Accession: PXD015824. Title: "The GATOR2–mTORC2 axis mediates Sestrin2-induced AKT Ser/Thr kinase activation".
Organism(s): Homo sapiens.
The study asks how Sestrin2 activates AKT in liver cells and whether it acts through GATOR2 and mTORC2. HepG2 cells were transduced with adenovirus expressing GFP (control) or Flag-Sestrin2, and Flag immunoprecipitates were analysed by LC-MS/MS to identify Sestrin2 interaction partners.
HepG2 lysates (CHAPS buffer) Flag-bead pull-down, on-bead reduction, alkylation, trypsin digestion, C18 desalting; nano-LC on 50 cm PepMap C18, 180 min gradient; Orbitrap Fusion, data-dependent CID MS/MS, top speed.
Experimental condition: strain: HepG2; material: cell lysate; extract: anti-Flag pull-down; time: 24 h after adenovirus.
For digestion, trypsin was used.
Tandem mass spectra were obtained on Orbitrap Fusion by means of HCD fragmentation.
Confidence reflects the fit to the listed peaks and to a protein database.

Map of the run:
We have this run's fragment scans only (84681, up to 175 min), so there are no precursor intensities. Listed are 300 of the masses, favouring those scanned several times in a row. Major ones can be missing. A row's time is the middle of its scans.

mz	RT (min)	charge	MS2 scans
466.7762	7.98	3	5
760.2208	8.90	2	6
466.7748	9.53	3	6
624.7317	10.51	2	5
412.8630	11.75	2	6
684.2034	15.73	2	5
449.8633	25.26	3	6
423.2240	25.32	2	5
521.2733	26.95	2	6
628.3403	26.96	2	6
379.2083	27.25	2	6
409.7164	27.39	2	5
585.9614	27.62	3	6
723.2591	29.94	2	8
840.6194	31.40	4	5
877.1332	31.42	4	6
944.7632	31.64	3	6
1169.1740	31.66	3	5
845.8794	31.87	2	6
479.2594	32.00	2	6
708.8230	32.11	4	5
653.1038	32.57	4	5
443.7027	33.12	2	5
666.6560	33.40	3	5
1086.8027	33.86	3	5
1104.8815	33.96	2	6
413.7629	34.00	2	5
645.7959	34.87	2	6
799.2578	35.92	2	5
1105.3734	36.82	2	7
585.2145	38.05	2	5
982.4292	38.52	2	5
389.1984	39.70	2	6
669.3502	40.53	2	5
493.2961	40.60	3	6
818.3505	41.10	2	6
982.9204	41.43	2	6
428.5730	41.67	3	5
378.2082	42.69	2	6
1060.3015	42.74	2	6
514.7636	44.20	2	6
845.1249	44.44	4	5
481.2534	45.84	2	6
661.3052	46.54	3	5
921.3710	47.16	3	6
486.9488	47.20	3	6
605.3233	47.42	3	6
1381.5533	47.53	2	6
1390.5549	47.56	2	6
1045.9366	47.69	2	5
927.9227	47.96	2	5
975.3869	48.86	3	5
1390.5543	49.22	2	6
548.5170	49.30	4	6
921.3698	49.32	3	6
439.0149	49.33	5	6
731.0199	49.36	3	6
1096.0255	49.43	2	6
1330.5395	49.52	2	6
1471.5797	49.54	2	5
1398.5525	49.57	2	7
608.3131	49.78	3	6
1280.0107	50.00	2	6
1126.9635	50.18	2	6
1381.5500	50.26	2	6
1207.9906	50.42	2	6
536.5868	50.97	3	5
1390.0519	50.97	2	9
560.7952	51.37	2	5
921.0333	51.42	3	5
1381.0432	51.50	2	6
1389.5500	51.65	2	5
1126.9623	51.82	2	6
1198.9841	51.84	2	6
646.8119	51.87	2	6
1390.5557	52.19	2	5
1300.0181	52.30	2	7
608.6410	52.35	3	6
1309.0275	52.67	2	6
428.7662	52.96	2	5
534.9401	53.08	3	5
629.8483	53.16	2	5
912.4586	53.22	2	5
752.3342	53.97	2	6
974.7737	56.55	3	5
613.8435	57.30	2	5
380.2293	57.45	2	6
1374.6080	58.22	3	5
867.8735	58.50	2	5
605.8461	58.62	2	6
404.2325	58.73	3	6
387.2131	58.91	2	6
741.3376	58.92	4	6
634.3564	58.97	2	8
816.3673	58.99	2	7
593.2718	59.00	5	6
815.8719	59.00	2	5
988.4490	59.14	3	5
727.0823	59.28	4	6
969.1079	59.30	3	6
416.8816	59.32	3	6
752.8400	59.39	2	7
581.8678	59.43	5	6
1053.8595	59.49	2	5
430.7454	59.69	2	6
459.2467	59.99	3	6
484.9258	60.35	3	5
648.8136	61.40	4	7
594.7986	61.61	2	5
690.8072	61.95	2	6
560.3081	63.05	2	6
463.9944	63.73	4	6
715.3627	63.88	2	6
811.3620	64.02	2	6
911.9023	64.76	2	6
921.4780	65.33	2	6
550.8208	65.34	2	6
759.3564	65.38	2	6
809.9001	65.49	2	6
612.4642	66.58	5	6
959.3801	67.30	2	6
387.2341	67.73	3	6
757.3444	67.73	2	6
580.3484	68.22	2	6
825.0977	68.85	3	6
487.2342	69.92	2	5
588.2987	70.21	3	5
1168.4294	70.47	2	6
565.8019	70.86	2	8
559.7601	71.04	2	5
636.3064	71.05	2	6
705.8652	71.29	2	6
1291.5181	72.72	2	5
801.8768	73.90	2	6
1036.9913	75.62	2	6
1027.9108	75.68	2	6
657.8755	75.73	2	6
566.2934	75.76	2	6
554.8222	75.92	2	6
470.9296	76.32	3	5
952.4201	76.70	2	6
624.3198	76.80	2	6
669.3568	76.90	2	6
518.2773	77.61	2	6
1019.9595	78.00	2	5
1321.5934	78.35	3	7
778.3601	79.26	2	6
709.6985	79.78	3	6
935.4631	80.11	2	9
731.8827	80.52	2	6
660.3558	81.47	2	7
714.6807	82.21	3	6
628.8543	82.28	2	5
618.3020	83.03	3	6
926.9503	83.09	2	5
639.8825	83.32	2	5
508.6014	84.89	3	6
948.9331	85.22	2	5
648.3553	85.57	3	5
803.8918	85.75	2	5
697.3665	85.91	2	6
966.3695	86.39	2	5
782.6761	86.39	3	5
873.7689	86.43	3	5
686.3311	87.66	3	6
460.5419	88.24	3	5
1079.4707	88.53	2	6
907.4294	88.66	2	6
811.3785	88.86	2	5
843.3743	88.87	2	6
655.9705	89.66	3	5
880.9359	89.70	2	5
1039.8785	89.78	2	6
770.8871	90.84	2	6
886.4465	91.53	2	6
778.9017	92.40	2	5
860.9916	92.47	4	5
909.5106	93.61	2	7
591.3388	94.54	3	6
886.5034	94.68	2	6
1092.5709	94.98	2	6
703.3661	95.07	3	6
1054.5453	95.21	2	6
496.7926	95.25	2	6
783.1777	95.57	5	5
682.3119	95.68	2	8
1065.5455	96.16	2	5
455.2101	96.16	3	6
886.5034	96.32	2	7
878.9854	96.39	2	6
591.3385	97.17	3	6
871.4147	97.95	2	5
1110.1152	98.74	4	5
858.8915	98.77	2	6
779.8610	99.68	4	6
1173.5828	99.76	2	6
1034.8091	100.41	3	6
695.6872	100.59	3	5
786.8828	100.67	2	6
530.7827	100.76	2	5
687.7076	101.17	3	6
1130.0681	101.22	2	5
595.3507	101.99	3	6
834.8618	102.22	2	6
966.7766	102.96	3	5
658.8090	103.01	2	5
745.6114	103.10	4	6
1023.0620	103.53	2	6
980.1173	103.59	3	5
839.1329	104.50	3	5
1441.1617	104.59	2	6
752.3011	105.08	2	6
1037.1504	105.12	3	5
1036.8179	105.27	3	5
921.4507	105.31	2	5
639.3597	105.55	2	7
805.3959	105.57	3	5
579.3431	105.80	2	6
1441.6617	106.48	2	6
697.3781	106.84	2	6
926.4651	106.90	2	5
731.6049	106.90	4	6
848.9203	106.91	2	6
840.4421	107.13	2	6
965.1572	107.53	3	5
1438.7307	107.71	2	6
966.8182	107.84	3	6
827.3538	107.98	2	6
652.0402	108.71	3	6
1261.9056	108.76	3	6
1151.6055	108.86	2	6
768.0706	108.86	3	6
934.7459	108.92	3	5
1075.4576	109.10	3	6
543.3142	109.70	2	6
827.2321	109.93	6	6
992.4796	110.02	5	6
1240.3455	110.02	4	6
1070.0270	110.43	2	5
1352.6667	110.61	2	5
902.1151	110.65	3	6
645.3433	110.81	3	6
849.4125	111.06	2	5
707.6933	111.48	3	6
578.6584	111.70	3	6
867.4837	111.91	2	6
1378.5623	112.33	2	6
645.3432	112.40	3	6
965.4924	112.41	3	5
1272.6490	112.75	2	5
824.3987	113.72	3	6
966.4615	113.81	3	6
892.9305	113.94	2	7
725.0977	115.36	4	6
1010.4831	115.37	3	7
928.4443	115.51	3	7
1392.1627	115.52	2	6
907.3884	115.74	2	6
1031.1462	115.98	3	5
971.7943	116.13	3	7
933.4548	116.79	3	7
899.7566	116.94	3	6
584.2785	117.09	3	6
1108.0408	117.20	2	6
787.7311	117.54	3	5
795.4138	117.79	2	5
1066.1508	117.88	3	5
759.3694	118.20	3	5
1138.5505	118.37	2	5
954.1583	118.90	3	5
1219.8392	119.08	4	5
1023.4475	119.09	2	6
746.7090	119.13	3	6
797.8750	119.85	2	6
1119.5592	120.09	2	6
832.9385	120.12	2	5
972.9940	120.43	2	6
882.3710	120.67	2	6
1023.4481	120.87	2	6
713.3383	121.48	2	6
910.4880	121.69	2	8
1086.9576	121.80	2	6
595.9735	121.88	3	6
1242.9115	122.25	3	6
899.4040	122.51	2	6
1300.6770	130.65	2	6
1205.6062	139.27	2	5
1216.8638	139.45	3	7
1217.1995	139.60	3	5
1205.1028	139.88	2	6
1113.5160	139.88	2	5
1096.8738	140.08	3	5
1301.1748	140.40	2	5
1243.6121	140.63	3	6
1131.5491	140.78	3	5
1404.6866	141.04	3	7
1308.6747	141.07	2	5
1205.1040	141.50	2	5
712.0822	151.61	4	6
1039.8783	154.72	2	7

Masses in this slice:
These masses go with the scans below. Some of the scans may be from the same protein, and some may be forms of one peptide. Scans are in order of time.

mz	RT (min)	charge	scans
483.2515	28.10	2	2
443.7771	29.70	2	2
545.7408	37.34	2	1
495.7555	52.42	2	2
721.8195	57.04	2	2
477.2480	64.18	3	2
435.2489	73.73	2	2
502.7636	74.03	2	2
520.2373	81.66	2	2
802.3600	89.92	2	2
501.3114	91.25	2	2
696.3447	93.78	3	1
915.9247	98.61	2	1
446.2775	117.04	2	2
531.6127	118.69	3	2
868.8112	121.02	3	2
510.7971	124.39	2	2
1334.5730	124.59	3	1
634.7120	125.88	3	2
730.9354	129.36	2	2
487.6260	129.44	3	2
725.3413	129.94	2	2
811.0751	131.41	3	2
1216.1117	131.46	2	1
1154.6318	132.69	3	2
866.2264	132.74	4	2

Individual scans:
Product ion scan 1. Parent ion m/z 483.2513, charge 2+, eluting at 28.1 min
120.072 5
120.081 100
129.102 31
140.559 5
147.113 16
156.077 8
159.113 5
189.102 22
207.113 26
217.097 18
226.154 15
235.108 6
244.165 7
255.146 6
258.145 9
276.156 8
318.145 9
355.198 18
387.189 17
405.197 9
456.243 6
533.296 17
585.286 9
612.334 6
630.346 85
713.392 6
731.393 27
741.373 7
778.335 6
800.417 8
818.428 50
Ranking:
#1 FSTPKEEK (99%)
Annotated peaks:
120.081 Imm-F
129.102 y1-H2O+
147.113 y1+
207.113 a2+
217.097 b2-H2O+
226.154 PK internal
235.108 b2+
258.145 y2-H2O+
276.156 y2+
318.145 b3-H2O+
355.198 PKE internal
387.189 y3-H2O+
405.197 y3+
456.243 TPKE internal
533.296 y4+
612.334 y5-H2O+
630.346 y5+
731.393 y6+
800.417 y7-H2O+
818.428 y7+

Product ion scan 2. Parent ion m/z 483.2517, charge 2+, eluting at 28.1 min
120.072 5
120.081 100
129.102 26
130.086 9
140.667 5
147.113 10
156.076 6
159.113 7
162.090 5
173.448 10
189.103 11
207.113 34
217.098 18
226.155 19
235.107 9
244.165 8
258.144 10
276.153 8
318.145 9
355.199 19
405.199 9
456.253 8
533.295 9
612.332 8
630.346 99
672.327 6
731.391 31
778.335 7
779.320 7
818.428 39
Same precursor as scan 1 and at about the same time. The peaks in common include scan 1's b2+, y1+, y2+, y3+, y4+, y5+, y6+ and y7+.
Ranking:
#1 FSTPKEEK (99%)
Annotated peaks:
120.081 Imm-F
129.102 y1-H2O+
130.086 y1-NH3+
147.113 y1+
207.113 a2+
217.098 b2-H2O+
226.155 PK internal
235.107 b2+
258.144 y2-H2O+
276.153 y2+
318.145 b3-H2O+
355.199 PKE internal
405.199 y3+
533.295 y4+
612.332 y5-H2O+
630.346 y5+
672.327 b6-H2O+
731.391 y6+
818.428 y7+

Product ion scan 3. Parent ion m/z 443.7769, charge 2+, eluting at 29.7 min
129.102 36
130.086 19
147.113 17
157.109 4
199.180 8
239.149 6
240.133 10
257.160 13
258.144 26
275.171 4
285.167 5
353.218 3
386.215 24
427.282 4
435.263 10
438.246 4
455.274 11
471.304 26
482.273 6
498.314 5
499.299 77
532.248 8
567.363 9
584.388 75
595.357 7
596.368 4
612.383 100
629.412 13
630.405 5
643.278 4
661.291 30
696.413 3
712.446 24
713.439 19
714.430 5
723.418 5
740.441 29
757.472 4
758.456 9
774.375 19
Ranking:
#1 RQTLLQK (95%)
Annotated peaks:
129.102 y1-H2O+
130.086 y1-NH3+
147.113 y1+
257.160 y2-H2O+
258.144 y2-NH3+
275.171 y2+
285.167 b2+
386.215 b3+
435.263 precursor-NH3++
471.304 a4+
482.273 b4-NH3+
499.299 b4+
584.388 a5+
595.357 b5-NH3+
612.383 b5+
712.446 a6+
723.418 b6-NH3+
740.441 b6+

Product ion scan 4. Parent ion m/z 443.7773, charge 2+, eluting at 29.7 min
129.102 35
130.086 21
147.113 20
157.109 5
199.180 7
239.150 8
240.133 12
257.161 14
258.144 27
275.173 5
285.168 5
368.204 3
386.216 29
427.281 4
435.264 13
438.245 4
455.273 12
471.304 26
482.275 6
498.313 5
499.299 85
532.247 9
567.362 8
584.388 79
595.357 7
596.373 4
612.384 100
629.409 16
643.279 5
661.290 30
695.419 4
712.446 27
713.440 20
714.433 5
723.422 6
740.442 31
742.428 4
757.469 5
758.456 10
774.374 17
Same precursor as scan 3 and at about the same time. The peaks in common include scan 3's b2+, b3+, b4+, b5+, b6+, y1+ and y2+.
Ranking:
#1 RQTLLQK (95%)
Annotated peaks:
129.102 y1-H2O+
130.086 y1-NH3+
147.113 y1+
257.161 y2-H2O+
258.144 y2-NH3+
275.173 y2+
285.168 b2+
368.204 b3-H2O+
386.216 b3+
435.264 precursor-NH3++
471.304 a4+
482.275 b4-NH3+
499.299 b4+
584.388 a5+
595.357 b5-NH3+
612.384 b5+
712.446 a6+
723.422 b6-NH3+
740.442 b6+

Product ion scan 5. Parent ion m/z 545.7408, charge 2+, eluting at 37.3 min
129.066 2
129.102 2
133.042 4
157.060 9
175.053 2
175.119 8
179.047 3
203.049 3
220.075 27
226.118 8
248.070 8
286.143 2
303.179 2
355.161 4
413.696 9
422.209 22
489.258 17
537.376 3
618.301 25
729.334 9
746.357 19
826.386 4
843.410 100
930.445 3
Ranking:
#1 C(+57.02)SPQEWQR (99%)
Annotated peaks:
133.042 a1+
175.119 y1+
220.075 a2+
226.118 PQ internal
248.070 b2+
303.179 y2+
355.161 PQE internal
413.696 y6-NH3++
422.209 y6++
489.258 y3+
618.301 y4+
729.334 y5-NH3+
746.357 y5+
826.386 y6-NH3+
843.410 y6+
930.445 y7+

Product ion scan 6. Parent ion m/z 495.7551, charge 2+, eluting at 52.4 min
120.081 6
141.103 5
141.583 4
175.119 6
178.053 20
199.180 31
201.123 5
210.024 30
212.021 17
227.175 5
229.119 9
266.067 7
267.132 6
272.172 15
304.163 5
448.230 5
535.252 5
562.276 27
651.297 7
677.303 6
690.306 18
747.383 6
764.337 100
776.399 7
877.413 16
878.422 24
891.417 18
Ranking:
#1 LLSDNLC(+57.02)R (99%)
Annotated peaks:
175.119 y1+
199.180 a2+
201.123 LS internal
227.175 b2+
448.230 y3+
562.276 y4+
677.303 y5+
764.337 y6+
877.413 y7+

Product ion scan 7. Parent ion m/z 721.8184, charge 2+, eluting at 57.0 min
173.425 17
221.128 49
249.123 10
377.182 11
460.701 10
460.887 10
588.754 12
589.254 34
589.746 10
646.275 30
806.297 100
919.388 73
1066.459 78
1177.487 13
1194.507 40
Ranking:
#1 TFQFLC(+57.02)SHSC(+57.02)R (99%)
Annotated peaks:
221.128 a2+
249.123 b2+
377.182 b3+
588.754 y9-H2O++
589.254 y9-NH3++
646.275 y5+
806.297 y6+
919.388 y7+
1066.459 y8+
1177.487 y9-NH3+
1194.507 y9+

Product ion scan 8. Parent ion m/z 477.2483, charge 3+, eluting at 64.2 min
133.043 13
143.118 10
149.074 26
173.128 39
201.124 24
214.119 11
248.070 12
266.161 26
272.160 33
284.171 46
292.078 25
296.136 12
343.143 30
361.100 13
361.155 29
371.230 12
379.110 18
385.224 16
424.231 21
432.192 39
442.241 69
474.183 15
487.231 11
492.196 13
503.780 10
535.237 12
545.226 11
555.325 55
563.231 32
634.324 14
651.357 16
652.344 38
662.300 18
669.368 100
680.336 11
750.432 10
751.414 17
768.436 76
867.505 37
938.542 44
Ranking:
#1 MC(+57.02)SLAVVNLGTHK (99%)
Annotated peaks:
133.043 Imm-C(cam)
173.128 SL-CO internal
201.124 SL internal
214.119 VN internal
248.070 C(+57.02)S internal
266.161 y2-H2O+
272.160 SLA internal
284.171 y2+
292.078 b2+
296.136 GTH internal
343.143 C(+57.02)SL-H2O internal
361.100 b3-H2O+
361.155 C(+57.02)SL internal
371.230 SLAV internal
379.110 b3+
385.224 y3+
424.231 y4-H2O+
432.192 C(+57.02)SLA internal
442.241 y4+
474.183 b4-H2O+
492.196 b4+
535.237 a5+
545.226 b5-H2O+
555.325 y5+
563.231 b5+
651.357 y6-H2O+
652.344 y6-NH3+
662.300 b6+
669.368 y6+
750.432 y7-H2O+
751.414 y7-NH3+
768.436 y7+
867.505 y8+
938.542 y9+

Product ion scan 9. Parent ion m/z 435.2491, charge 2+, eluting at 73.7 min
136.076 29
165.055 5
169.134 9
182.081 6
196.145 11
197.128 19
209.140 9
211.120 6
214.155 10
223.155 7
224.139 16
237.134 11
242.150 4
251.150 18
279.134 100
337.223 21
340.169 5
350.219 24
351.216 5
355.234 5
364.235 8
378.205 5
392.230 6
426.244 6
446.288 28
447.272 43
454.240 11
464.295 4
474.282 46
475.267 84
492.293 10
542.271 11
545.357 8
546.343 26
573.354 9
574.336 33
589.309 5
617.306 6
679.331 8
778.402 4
Ranking:
#1 QLLHVPY (99%)
Annotated peaks:
136.076 Imm-Y
169.134 VP-CO internal
182.081 y1+
197.128 VP internal
209.140 HV-CO internal
214.155 a2+
223.155 LH-CO internal
224.139 b2-H2O+
237.134 HV internal
242.150 b2+
251.150 LH internal
279.134 y2+
337.223 b3-H2O+
350.219 LHV internal
355.234 b3+
364.235 LLH internal
378.205 y3+
426.244 precursor-H2O++
447.272 LHVP internal
464.295 a4+
474.282 b4-H2O+
475.267 b4-NH3+
492.293 b4+
573.354 b5-H2O+
574.336 b5-NH3+

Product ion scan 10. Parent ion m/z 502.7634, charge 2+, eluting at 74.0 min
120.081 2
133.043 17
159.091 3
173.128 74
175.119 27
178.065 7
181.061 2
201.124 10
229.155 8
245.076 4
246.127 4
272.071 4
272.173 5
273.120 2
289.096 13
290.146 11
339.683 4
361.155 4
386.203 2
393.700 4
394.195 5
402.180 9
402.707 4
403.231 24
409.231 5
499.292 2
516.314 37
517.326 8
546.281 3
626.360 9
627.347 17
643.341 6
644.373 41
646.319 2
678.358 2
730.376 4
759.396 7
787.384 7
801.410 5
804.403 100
Ranking:
#1 SLC(+57.02)QLLDR (99%)
Annotated peaks:
133.043 Imm-C(cam)
173.128 a2+
175.119 y1+
201.124 b2+
273.120 y2-NH3+
289.096 C(+57.02)Q internal
290.146 y2+
361.155 b3+
386.203 y3-NH3+
393.700 y6-H2O++
394.195 y6-NH3++
402.180 LC(+57.02)Q internal
402.707 y6++
403.231 y3+
499.292 y4-NH3+
516.314 y4+
626.360 y5-H2O+
627.347 y5-NH3+
644.373 y5+
787.384 y6-NH3+
804.403 y6+

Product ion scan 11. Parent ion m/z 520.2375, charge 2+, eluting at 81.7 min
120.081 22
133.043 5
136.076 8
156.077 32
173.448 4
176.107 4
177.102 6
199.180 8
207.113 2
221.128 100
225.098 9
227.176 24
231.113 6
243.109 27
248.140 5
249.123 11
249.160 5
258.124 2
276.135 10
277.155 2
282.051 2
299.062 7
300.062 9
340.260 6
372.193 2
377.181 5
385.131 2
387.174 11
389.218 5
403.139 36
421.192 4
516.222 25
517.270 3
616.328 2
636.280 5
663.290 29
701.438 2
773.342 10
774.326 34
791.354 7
Against scan 7, the neutral mass is about 403.16 Da lighter. Recurring here: that scan's b2+ and b3+. Shifted by that mass: scan 7's y5+ to 243.109 (y2+ here), y6+ to 403.139 (y3+ here), y7+ to 516.222 (y4+ here), y8+ to 663.290 (y5+ here), y9+ to 791.354 (y6+ here).
Ranking:
#1 TFQFLC(+57.02)SH (99%)
Annotated peaks:
120.081 Imm-F
133.043 Imm-C(cam)
156.077 y1+
221.128 a2+
225.098 y2-H2O+
231.113 b2-H2O+
243.109 y2+
248.140 FQ-CO internal
249.123 b2+
276.135 FQ internal
377.181 b3+
385.131 y3-H2O+
387.174 y6-H2O++
389.218 QFL internal
403.139 y3+
421.192 FLC(+57.02) internal
516.222 y4+
663.290 y5+
773.342 y6-H2O+
774.326 y6-NH3+
791.354 y6+

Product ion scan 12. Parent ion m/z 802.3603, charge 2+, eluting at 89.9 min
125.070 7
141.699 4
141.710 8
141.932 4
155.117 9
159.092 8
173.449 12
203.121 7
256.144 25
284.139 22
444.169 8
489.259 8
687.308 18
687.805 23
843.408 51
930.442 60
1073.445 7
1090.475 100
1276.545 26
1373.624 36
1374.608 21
Compared with scan 5, the neutral mass is about 513.24 Da heavier. The peaks in common include scan 5's y3+, y6+ and y7+.
Ranking:
#1 VMPWC(+57.02)SPQEWQR (99%)
Annotated peaks:
159.092 Imm-W
203.121 a2+
256.144 PW-CO internal
284.139 PW internal
444.169 PWC(+57.02) internal
489.259 y3+
687.308 y10++
687.805 y10++ isotope
843.408 y6+
930.442 y7+
1073.445 y8-NH3+
1090.475 y8+
1276.545 y9+
1373.624 y10+

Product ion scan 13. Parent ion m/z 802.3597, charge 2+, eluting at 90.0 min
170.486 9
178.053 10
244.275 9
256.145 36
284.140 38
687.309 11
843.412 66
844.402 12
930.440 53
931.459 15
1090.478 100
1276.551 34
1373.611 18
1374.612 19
Same precursor as scan 12 and at about the same time. Recurring here: scan 12's y6+, y7+, y8+, y9+, y10+ and y10++.
Ranking:
#1 VMPWC(+57.02)SPQEWQR (90%)
Annotated peaks:
256.145 PW-CO internal
284.140 PW internal
687.309 y10++
843.412 y6+
930.440 y7+
1090.478 y8+
1276.551 y9+
1373.611 y10+
1374.612 y10+ isotope

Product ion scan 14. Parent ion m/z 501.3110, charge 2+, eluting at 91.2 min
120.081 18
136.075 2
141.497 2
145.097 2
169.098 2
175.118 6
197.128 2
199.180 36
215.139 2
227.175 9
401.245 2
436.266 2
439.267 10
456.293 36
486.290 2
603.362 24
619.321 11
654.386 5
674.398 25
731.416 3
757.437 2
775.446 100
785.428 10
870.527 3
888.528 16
Ranking:
#1 ILTAFPALR (99%)
Annotated peaks:
120.081 Imm-F
169.098 PA internal
175.118 y1+
197.128 LT-H2O internal
199.180 a2+
215.139 LT internal
227.175 b2+
439.267 y4-NH3+
456.293 y4+
603.362 y5+
674.398 y6+
757.437 y7-H2O+
775.446 y7+
888.528 y8+

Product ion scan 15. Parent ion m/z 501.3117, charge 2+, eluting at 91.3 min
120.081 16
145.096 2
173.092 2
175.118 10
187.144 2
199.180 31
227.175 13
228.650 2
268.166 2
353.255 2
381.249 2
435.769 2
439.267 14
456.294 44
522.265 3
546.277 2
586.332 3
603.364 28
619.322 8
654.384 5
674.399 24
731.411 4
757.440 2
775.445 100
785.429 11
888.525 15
The same precursor as scan 14 and at about the same time. Recurring here: that scan's b2+, y1+, y4+, y5+, y6+, y7+ and y8+.
Ranking:
#1 ILTAFPALR (99%)
Annotated peaks:
120.081 Imm-F
145.096 TA-CO internal
173.092 TA internal
175.118 y1+
199.180 a2+
227.175 b2+
228.650 y4++
381.249 b4-H2O+
435.769 y8-H2O++
439.267 y4-NH3+
456.294 y4+
586.332 y5-NH3+
603.364 y5+
674.399 y6+
757.440 y7-H2O+
775.445 y7+
888.525 y8+

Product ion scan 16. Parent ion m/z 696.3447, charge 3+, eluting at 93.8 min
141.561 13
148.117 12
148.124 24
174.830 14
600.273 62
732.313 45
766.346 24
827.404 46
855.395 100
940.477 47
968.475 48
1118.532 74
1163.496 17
Ranking:
#1 RADGEAPSALPYC(+57.02)YFLQK selected as M+1 (60%)
Annotated peaks:
600.273 b6+
766.346 b8-H2O+
827.404 a9+
855.395 b9+
968.475 b10+
1118.532 y8+

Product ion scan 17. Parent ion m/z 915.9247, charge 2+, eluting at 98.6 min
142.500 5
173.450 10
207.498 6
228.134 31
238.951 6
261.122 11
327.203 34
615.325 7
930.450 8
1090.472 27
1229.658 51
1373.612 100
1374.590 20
Against scan 12, this peptide measures about 227.13 Da heavier. Shared peaks include that scan's y7+, y8+ and y10+.
Ranking:
#1 VQVMPWC(+57.02)SPQEWQR (90%)
Annotated peaks:
228.134 b2+
327.203 b3+
930.450 y7+
1090.472 y8+
1373.612 y10+

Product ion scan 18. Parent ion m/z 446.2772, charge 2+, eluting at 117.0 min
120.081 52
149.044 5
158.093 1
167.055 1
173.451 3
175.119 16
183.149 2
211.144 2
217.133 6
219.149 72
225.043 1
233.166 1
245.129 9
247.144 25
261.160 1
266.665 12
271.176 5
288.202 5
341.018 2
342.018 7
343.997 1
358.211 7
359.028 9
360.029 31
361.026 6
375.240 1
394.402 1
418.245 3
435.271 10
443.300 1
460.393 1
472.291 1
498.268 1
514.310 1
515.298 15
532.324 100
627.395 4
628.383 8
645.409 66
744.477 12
Ranking:
#1 FVLPFLR (99%)
Annotated peaks:
120.081 Imm-F
158.093 y1-NH3+
175.119 y1+
183.149 LP-CO internal
211.144 LP internal
217.133 PF-CO internal
219.149 a2+
233.166 FL-CO internal
245.129 PF internal
247.144 b2+
261.160 FL internal
266.665 y4++
271.176 y2-NH3+
288.202 y2+
358.211 LPF internal
418.245 y3-NH3+
435.271 y3+
514.310 y4-H2O+
515.298 y4-NH3+
532.324 y4+
628.383 y5-NH3+
645.409 y5+
744.477 y6+

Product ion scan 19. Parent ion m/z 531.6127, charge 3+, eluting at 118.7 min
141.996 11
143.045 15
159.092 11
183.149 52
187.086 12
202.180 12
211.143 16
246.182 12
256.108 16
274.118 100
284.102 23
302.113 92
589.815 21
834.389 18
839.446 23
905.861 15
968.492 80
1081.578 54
Ranking:
#1 DWLPLEGWNHVVK (99%)
Annotated peaks:
159.092 Imm-W
183.149 LP-CO internal
211.143 LP internal
246.182 y2+
274.118 a2+
284.102 b2-H2O+
302.113 b2+
589.815 y10++
839.446 y7+
968.492 y8+
1081.578 y9+

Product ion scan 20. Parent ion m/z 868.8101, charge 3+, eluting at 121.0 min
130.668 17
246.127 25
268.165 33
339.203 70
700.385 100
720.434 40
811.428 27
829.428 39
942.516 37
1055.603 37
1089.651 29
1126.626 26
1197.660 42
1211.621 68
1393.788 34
Ranking:
#1 C(+57.02)LMSPVKPQGIPVAALLEPDEVLK (90%)
Annotated peaks:
246.127 a2+
268.165 GIP internal
339.203 PVAA internal
700.385 y6+
811.428 y7-H2O+
829.428 y7+
942.516 y8+
1055.603 y9+
1126.626 y10+
1197.660 y11+
1211.621 b11+
1393.788 y13+

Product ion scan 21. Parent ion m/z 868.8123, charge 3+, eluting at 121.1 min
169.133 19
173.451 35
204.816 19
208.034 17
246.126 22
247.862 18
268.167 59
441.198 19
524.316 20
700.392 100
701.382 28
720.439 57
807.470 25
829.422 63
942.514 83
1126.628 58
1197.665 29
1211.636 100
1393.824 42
The same precursor as scan 20 and at about the same time. Recurring here: that scan's b11+, y6+, y7+, y8+, y10+ and y11+.
Ranking:
#1 C(+57.02)LMSPVKPQGIPVAALLEPDEVLK (90%)
Annotated peaks:
246.126 a2+
441.198 PDEV internal
700.392 y6+
829.422 y7+
942.514 y8+
1126.628 y10+
1197.665 y11+
1211.636 b11+

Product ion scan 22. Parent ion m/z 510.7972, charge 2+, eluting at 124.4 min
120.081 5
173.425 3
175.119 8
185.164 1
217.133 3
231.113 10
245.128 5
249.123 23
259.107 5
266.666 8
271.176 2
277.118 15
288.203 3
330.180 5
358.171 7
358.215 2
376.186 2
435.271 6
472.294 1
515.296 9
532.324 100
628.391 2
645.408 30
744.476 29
Against scan 18, the neutral mass is about 129.04 Da heavier. Recurring here: scan 18's y1+, y2+, y3+, y4+, y4++, y5+ and y6+. Moved by the same mass: scan 18's b2+ to 376.186 (b3+ here).
Ranking:
#1 EFVLPFLR (99%)
Annotated peaks:
120.081 Imm-F
175.119 y1+
217.133 PF-CO internal
245.128 PF internal
249.123 a2+
259.107 b2-H2O+
266.666 y4++
271.176 y2-NH3+
277.118 b2+
288.203 y2+
358.215 LPF internal
376.186 b3+
435.271 y3+
515.296 y4-NH3+
532.324 y4+
645.408 y5+
744.476 y6+

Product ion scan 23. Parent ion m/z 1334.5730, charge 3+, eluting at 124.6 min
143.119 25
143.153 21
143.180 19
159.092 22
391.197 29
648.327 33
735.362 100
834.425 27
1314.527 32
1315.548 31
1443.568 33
Ranking:
#1 LSEDEWTSQAHPGYGAGTGLLAWMEC(+57.02)C(+57.02)C(+57.02)VSSGISER (60%)
Annotated peaks:
159.092 Imm-W
391.197 y3+
648.327 y6+
735.362 y7+
834.425 y8+
1314.527 y11+
1443.568 y12+

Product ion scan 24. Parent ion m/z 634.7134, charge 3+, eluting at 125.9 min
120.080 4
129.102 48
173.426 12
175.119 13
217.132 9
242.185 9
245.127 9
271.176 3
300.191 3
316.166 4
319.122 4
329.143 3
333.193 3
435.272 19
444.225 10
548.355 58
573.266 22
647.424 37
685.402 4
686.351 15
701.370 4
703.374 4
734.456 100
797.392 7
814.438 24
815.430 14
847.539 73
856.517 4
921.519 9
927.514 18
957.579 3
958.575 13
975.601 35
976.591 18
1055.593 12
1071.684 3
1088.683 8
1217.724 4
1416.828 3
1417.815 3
Ranking:
#1 LKPFAQELQLSVLFLR (98%)
Annotated peaks:
120.080 Imm-F
175.119 y1+
217.132 PF-CO internal
242.185 b2+
245.127 PF internal
271.176 y2-NH3+
300.191 LSV internal
316.166 PFA internal
329.143 AQE internal
435.272 y3+
444.225 PFAQ internal
548.355 y4+
573.266 PFAQE internal
647.424 y5+
685.402 b6+
686.351 PFAQEL internal
734.456 y6+
814.438 b7+
847.539 y7+
927.514 b8+
957.579 y8-H2O+
958.575 y8-NH3+
975.601 y8+
1055.593 b9+
1088.683 y9+
1217.724 y10+
1416.828 y12+

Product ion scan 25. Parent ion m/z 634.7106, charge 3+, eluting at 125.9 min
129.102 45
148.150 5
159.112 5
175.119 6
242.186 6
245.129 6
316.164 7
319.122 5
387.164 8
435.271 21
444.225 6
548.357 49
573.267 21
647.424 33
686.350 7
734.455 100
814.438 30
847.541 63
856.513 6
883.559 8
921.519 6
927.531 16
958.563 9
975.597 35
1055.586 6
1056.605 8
Same precursor as scan 24 and at about the same time. Shared peaks include that scan's b9+, y1+, y3+, y4+, y5+, y6+, y7+ and y8+.
Ranking:
#1 LKPFAQELQLSVLFLR (98%)
Annotated peaks:
175.119 y1+
242.186 b2+
245.129 PF internal
316.164 PFA internal
435.271 y3+
444.225 PFAQ internal
548.357 y4+
573.267 PFAQE internal
647.424 y5+
686.350 PFAQEL internal
734.455 y6+
814.438 b7+
847.541 y7+
927.531 b8+
958.563 y8-NH3+
975.597 y8+
1055.586 b9+

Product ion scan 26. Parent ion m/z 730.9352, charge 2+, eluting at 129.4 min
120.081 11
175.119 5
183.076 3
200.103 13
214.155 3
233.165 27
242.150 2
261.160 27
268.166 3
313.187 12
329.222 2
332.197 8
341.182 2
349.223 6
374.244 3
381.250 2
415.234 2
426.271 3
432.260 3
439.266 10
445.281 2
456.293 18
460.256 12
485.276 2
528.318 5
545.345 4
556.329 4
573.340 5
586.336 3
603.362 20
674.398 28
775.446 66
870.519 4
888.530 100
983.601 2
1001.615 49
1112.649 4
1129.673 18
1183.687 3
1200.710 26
Compared with scan 15, the neutral mass is about 459.25 Da heavier. Shared peaks include scan 15's y1+, y4+, y5+, y6+, y7+ and y8+.
Ranking:
#1 FLAQILTAFPALR (99%)
Annotated peaks:
120.081 Imm-F
175.119 y1+
200.103 AQ internal
214.155 QI-CO internal
233.165 a2+
242.150 QI internal
261.160 b2+
313.187 LAQ internal
332.197 b3+
426.271 LAQI internal
432.260 a4+
439.266 y4-NH3+
456.293 y4+
460.256 b4+
545.345 a5+
556.329 y10-H2O++
573.340 b5+
586.336 y5-NH3+
603.362 y5+
674.398 y6+
775.446 y7+
870.519 y8-H2O+
888.530 y8+
983.601 y9-H2O+
1001.615 y9+
1112.649 y10-NH3+
1129.673 y10+
1183.687 y11-NH3+
1200.710 y11+

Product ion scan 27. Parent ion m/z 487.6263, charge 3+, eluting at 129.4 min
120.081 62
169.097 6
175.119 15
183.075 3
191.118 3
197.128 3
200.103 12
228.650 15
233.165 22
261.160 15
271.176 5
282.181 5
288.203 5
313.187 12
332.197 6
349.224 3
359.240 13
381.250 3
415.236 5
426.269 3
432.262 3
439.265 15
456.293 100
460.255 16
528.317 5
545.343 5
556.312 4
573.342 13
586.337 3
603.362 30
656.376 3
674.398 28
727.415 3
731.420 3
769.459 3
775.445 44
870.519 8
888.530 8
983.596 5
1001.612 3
The same neutral mass as scan 26, in a different charge state and at about the same time. Recurring here: scan 26's b5+, y1+, y4+, y5+, y6+, y7+, y8+ and y9+.
Ranking:
#1 FLAQILTAFPALR (99%)
Annotated peaks:
120.081 Imm-F
169.097 PA internal
175.119 y1+
200.103 AQ internal
228.650 y4++
233.165 a2+
261.160 b2+
271.176 y2-NH3+
282.181 PAL internal
288.203 y2+
313.187 LAQ internal
332.197 b3+
359.240 y3+
426.269 LAQI internal
432.262 a4+
439.265 y4-NH3+
456.293 y4+
460.255 b4+
545.343 a5+
556.312 b5-NH3+
573.342 b5+
586.337 y5-NH3+
603.362 y5+
674.398 y6+
769.459 b7-H2O+
775.445 y7+
870.519 y8-H2O+
888.530 y8+
983.596 y9-H2O+
1001.612 y9+

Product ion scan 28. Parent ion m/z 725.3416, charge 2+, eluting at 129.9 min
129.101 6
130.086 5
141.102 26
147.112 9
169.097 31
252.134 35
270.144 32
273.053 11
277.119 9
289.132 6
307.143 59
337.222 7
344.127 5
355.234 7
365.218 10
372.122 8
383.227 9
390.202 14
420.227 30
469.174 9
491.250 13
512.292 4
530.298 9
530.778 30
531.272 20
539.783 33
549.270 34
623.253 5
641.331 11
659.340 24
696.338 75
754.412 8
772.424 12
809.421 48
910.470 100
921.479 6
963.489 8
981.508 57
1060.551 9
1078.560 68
Ranking:
#1 C(+39.99)EVPATLFEIC(+57.02)K (75%)
Annotated peaks:
129.101 y1-H2O+
130.086 y1-NH3+
141.102 PA-CO internal
147.112 y1+
169.097 PA internal
252.134 PAT-H2O internal
270.144 PAT internal
273.053 b2+
277.119 FE internal
289.132 y2-H2O+
307.143 y2+
344.127 a3+
372.122 b3+
383.227 PATL internal
390.202 LFE internal
420.227 y3+
469.174 b4+
491.250 TLFE internal
530.298 PATLF internal
530.778 y9-H2O++
531.272 y9-NH3++
539.783 y9++
549.270 y4+
623.253 b6-H2O+
659.340 PATLFE internal
696.338 y5+
809.421 y6+
910.470 y7+
963.489 y8-H2O+
981.508 y8+
1060.551 y9-H2O+
1078.560 y9+

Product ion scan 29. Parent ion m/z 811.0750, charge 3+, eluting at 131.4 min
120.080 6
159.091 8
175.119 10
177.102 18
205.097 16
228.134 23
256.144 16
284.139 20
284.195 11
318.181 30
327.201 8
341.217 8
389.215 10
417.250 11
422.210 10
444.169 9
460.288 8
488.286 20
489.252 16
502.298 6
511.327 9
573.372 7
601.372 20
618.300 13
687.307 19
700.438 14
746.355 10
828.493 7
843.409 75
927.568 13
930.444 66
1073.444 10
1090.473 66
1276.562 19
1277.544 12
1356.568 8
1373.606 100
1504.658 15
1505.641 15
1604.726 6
Against scan 17, the neutral mass is about 600.37 Da heavier. Recurring here: that scan's y7+, y8+ and y10+. Moved by the same mass: that scan's b2+ to 828.493 (b8+ here), b3+ to 927.568 (b9+ here).
Ranking:
#1 GFLVALVQVMPWC(+57.02)SPQEWQR (99%)
Annotated peaks:
120.080 Imm-F
159.091 Imm-W
175.119 y1+
177.102 a2+
205.097 b2+
228.134 VQ internal
256.144 PW-CO internal
284.139 PW internal
284.195 LVA internal
318.181 b3+
327.201 VQV internal
341.217 LVQ internal
417.250 b4+
422.210 y6++
444.169 PWC(+57.02) internal
488.286 b5+
489.252 y3+
573.372 a6+
601.372 b6+
618.300 y4+
687.307 y10++
700.438 b7+
746.355 y5+
828.493 b8+
843.409 y6+
927.568 b9+
930.444 y7+
1073.444 y8-NH3+
1090.473 y8+
1276.562 y9+
1356.568 y10-NH3+
1373.606 y10+
1504.658 y11+

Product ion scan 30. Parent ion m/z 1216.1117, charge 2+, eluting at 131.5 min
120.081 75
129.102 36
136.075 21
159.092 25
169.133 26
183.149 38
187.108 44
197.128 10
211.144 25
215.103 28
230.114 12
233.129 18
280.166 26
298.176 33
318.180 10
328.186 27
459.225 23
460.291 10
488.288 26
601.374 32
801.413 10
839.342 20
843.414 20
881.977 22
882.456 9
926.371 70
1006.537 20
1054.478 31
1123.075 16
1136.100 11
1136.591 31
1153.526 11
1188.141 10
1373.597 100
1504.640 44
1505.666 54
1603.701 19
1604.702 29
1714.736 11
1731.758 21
Same neutral mass as scan 29, in a different charge state and at about the same time. Shared peaks include that scan's b3+, b5+, b6+, y6+, y10+ and y11+.
Ranking:
#1 GFLVALVQVMPWC(+57.02)SPQEWQR (90%)
Annotated peaks:
120.081 Imm-F
159.092 Imm-W
318.180 b3+
460.291 a5+
488.288 b5+
601.374 b6+
843.414 y6+
1373.597 y10+
1504.640 y11+
1603.701 y12+
1604.702 y12+ isotope
1714.736 y13-NH3+
1731.758 y13+

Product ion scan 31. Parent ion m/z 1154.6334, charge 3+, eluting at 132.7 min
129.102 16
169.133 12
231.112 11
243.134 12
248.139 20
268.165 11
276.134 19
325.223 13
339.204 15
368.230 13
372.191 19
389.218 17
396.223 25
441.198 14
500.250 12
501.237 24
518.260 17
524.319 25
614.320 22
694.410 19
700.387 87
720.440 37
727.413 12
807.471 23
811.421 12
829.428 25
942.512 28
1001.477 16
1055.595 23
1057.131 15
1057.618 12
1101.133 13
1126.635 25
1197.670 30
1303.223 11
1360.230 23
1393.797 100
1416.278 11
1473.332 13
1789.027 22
Relative to scan 21, the neutral mass is about 857.46 Da heavier. The peaks in common include scan 21's y6+, y7+, y8+, y10+ and y11+.
Ranking:
#1 QFLELLNC(+57.02)LMSPVKPQGIPVAALLEPDEVLK (90%)
Annotated peaks:
129.102 y1-H2O+
243.134 LE internal
248.139 a2+
268.165 GIP internal
276.134 b2+
325.223 PVK internal
339.204 PVAA internal
372.191 b3-NH3+
389.218 b3+
396.223 PQGI internal
441.198 PDEV internal
500.250 b4-H2O+
501.237 b4-NH3+
518.260 b4+
614.320 b5-NH3+
700.387 y6+
811.421 y7-H2O+
829.428 y7+
942.512 y8+
1001.477 b8-NH3+
1055.595 y9+
1126.635 y10+
1197.670 y11+
1393.797 y13+
1416.278 y26++

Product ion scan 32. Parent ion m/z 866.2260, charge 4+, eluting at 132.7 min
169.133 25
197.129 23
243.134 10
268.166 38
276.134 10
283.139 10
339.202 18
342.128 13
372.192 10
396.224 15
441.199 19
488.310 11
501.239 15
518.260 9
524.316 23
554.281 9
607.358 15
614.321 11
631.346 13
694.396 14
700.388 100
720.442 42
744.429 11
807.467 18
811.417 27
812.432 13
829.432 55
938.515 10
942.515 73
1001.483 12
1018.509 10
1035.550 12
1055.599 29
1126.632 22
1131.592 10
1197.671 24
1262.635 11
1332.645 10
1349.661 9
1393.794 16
Same neutral mass as scan 31, at another charge and at about the same time. Shared peaks include that scan's b4+, y6+, y7+, y8+, y9+, y10+, y11+ and y13+.
Ranking:
#1 QFLELLNC(+57.02)LMSPVKPQGIPVAALLEPDEVLK (99%)
Annotated peaks:
169.133 PV-CO internal
197.129 PV internal
243.134 LE internal
268.166 GIP internal
276.134 b2+
283.139 PQG internal
339.202 PVAA internal
342.128 EPD internal
372.192 b3-NH3+
396.224 PQGI internal
441.199 PDEV internal
488.310 y4+
501.239 b4-NH3+
518.260 b4+
554.281 PDEVL internal
607.358 PVKPQG internal
614.321 b5-NH3+
631.346 b5+
700.388 y6+
744.429 b6+
811.417 y7-H2O+
829.432 y7+
942.515 y8+
1001.483 b8-NH3+
1018.509 b8+
1055.599 y9+
1126.632 y10+
1131.592 b9+
1197.671 y11+
1262.635 b10+
1332.645 b11-NH3+
1349.661 b11+
1393.794 y13+

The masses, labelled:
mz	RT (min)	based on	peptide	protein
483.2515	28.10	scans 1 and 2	FSTPKEEK	GEMIN4
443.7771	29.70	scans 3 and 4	RQTLLQK	GEMIN4
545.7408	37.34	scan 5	C(+57.02)SPQEWQR	GEMIN4
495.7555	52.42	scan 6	LLSDNLC(+57.02)R	BRCA2
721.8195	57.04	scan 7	TFQFLC(+57.02)SHSC(+57.02)R	GEMIN4
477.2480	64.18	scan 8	MC(+57.02)SLAVVNLGTHK	GEMIN4
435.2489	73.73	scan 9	QLLHVPY	GEMIN4
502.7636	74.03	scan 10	SLC(+57.02)QLLDR	GEMIN4
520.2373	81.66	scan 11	TFQFLC(+57.02)SH	GEMIN4
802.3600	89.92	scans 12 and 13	VMPWC(+57.02)SPQEWQR	GEMIN4
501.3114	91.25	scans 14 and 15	ILTAFPALR	GEMIN4
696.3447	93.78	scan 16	RADGEAPSALPYC(+57.02)YFLQK selected as M+1 (uncertain)	EEF1D, if the peptide is right
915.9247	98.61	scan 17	VQVMPWC(+57.02)SPQEWQR	GEMIN4
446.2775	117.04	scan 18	FVLPFLR	GEMIN4
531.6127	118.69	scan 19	DWLPLEGWNHVVK	GEMIN4
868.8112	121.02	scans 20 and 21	C(+57.02)LMSPVKPQGIPVAALLEPDEVLK	GEMIN4
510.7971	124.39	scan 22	EFVLPFLR	GEMIN4
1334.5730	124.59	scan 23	LSEDEWTSQAHPGYGAGTGLLAWMEC(+57.02)C(+57.02)C(+57.02)VSSGISER (uncertain)	GEMIN4, if the peptide is right
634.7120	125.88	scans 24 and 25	LKPFAQELQLSVLFLR	GEMIN4
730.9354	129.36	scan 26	FLAQILTAFPALR	GEMIN4
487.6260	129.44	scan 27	FLAQILTAFPALR	GEMIN4
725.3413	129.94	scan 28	C(+39.99)EVPATLFEIC(+57.02)K (uncertain)	GEMIN4, if the peptide is right
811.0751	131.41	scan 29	GFLVALVQVMPWC(+57.02)SPQEWQR	GEMIN4
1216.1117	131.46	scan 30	GFLVALVQVMPWC(+57.02)SPQEWQR	GEMIN4
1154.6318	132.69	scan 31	QFLELLNC(+57.02)LMSPVKPQGIPVAALLEPDEVLK	GEMIN4
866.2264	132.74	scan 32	QFLELLNC(+57.02)LMSPVKPQGIPVAALLEPDEVLK	GEMIN4

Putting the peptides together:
- Scans 1, 2, 3, 4, 5, 7, 8, 9, 10, 11, 12, 13, 14, 15, 17, 18, 19, 20, 21, 22, 24, 25, 26, 27, 29, 30, 31 and 32: 19 peptides of Gem-associated protein 4 (GEMIN4, P57678). These scans cover residues 564-589, 615-661, 700-707, 852-871, 883-889, 902-941 and 1048-1054 of its 1058 residues. Scans 23 and 28 may belong here too.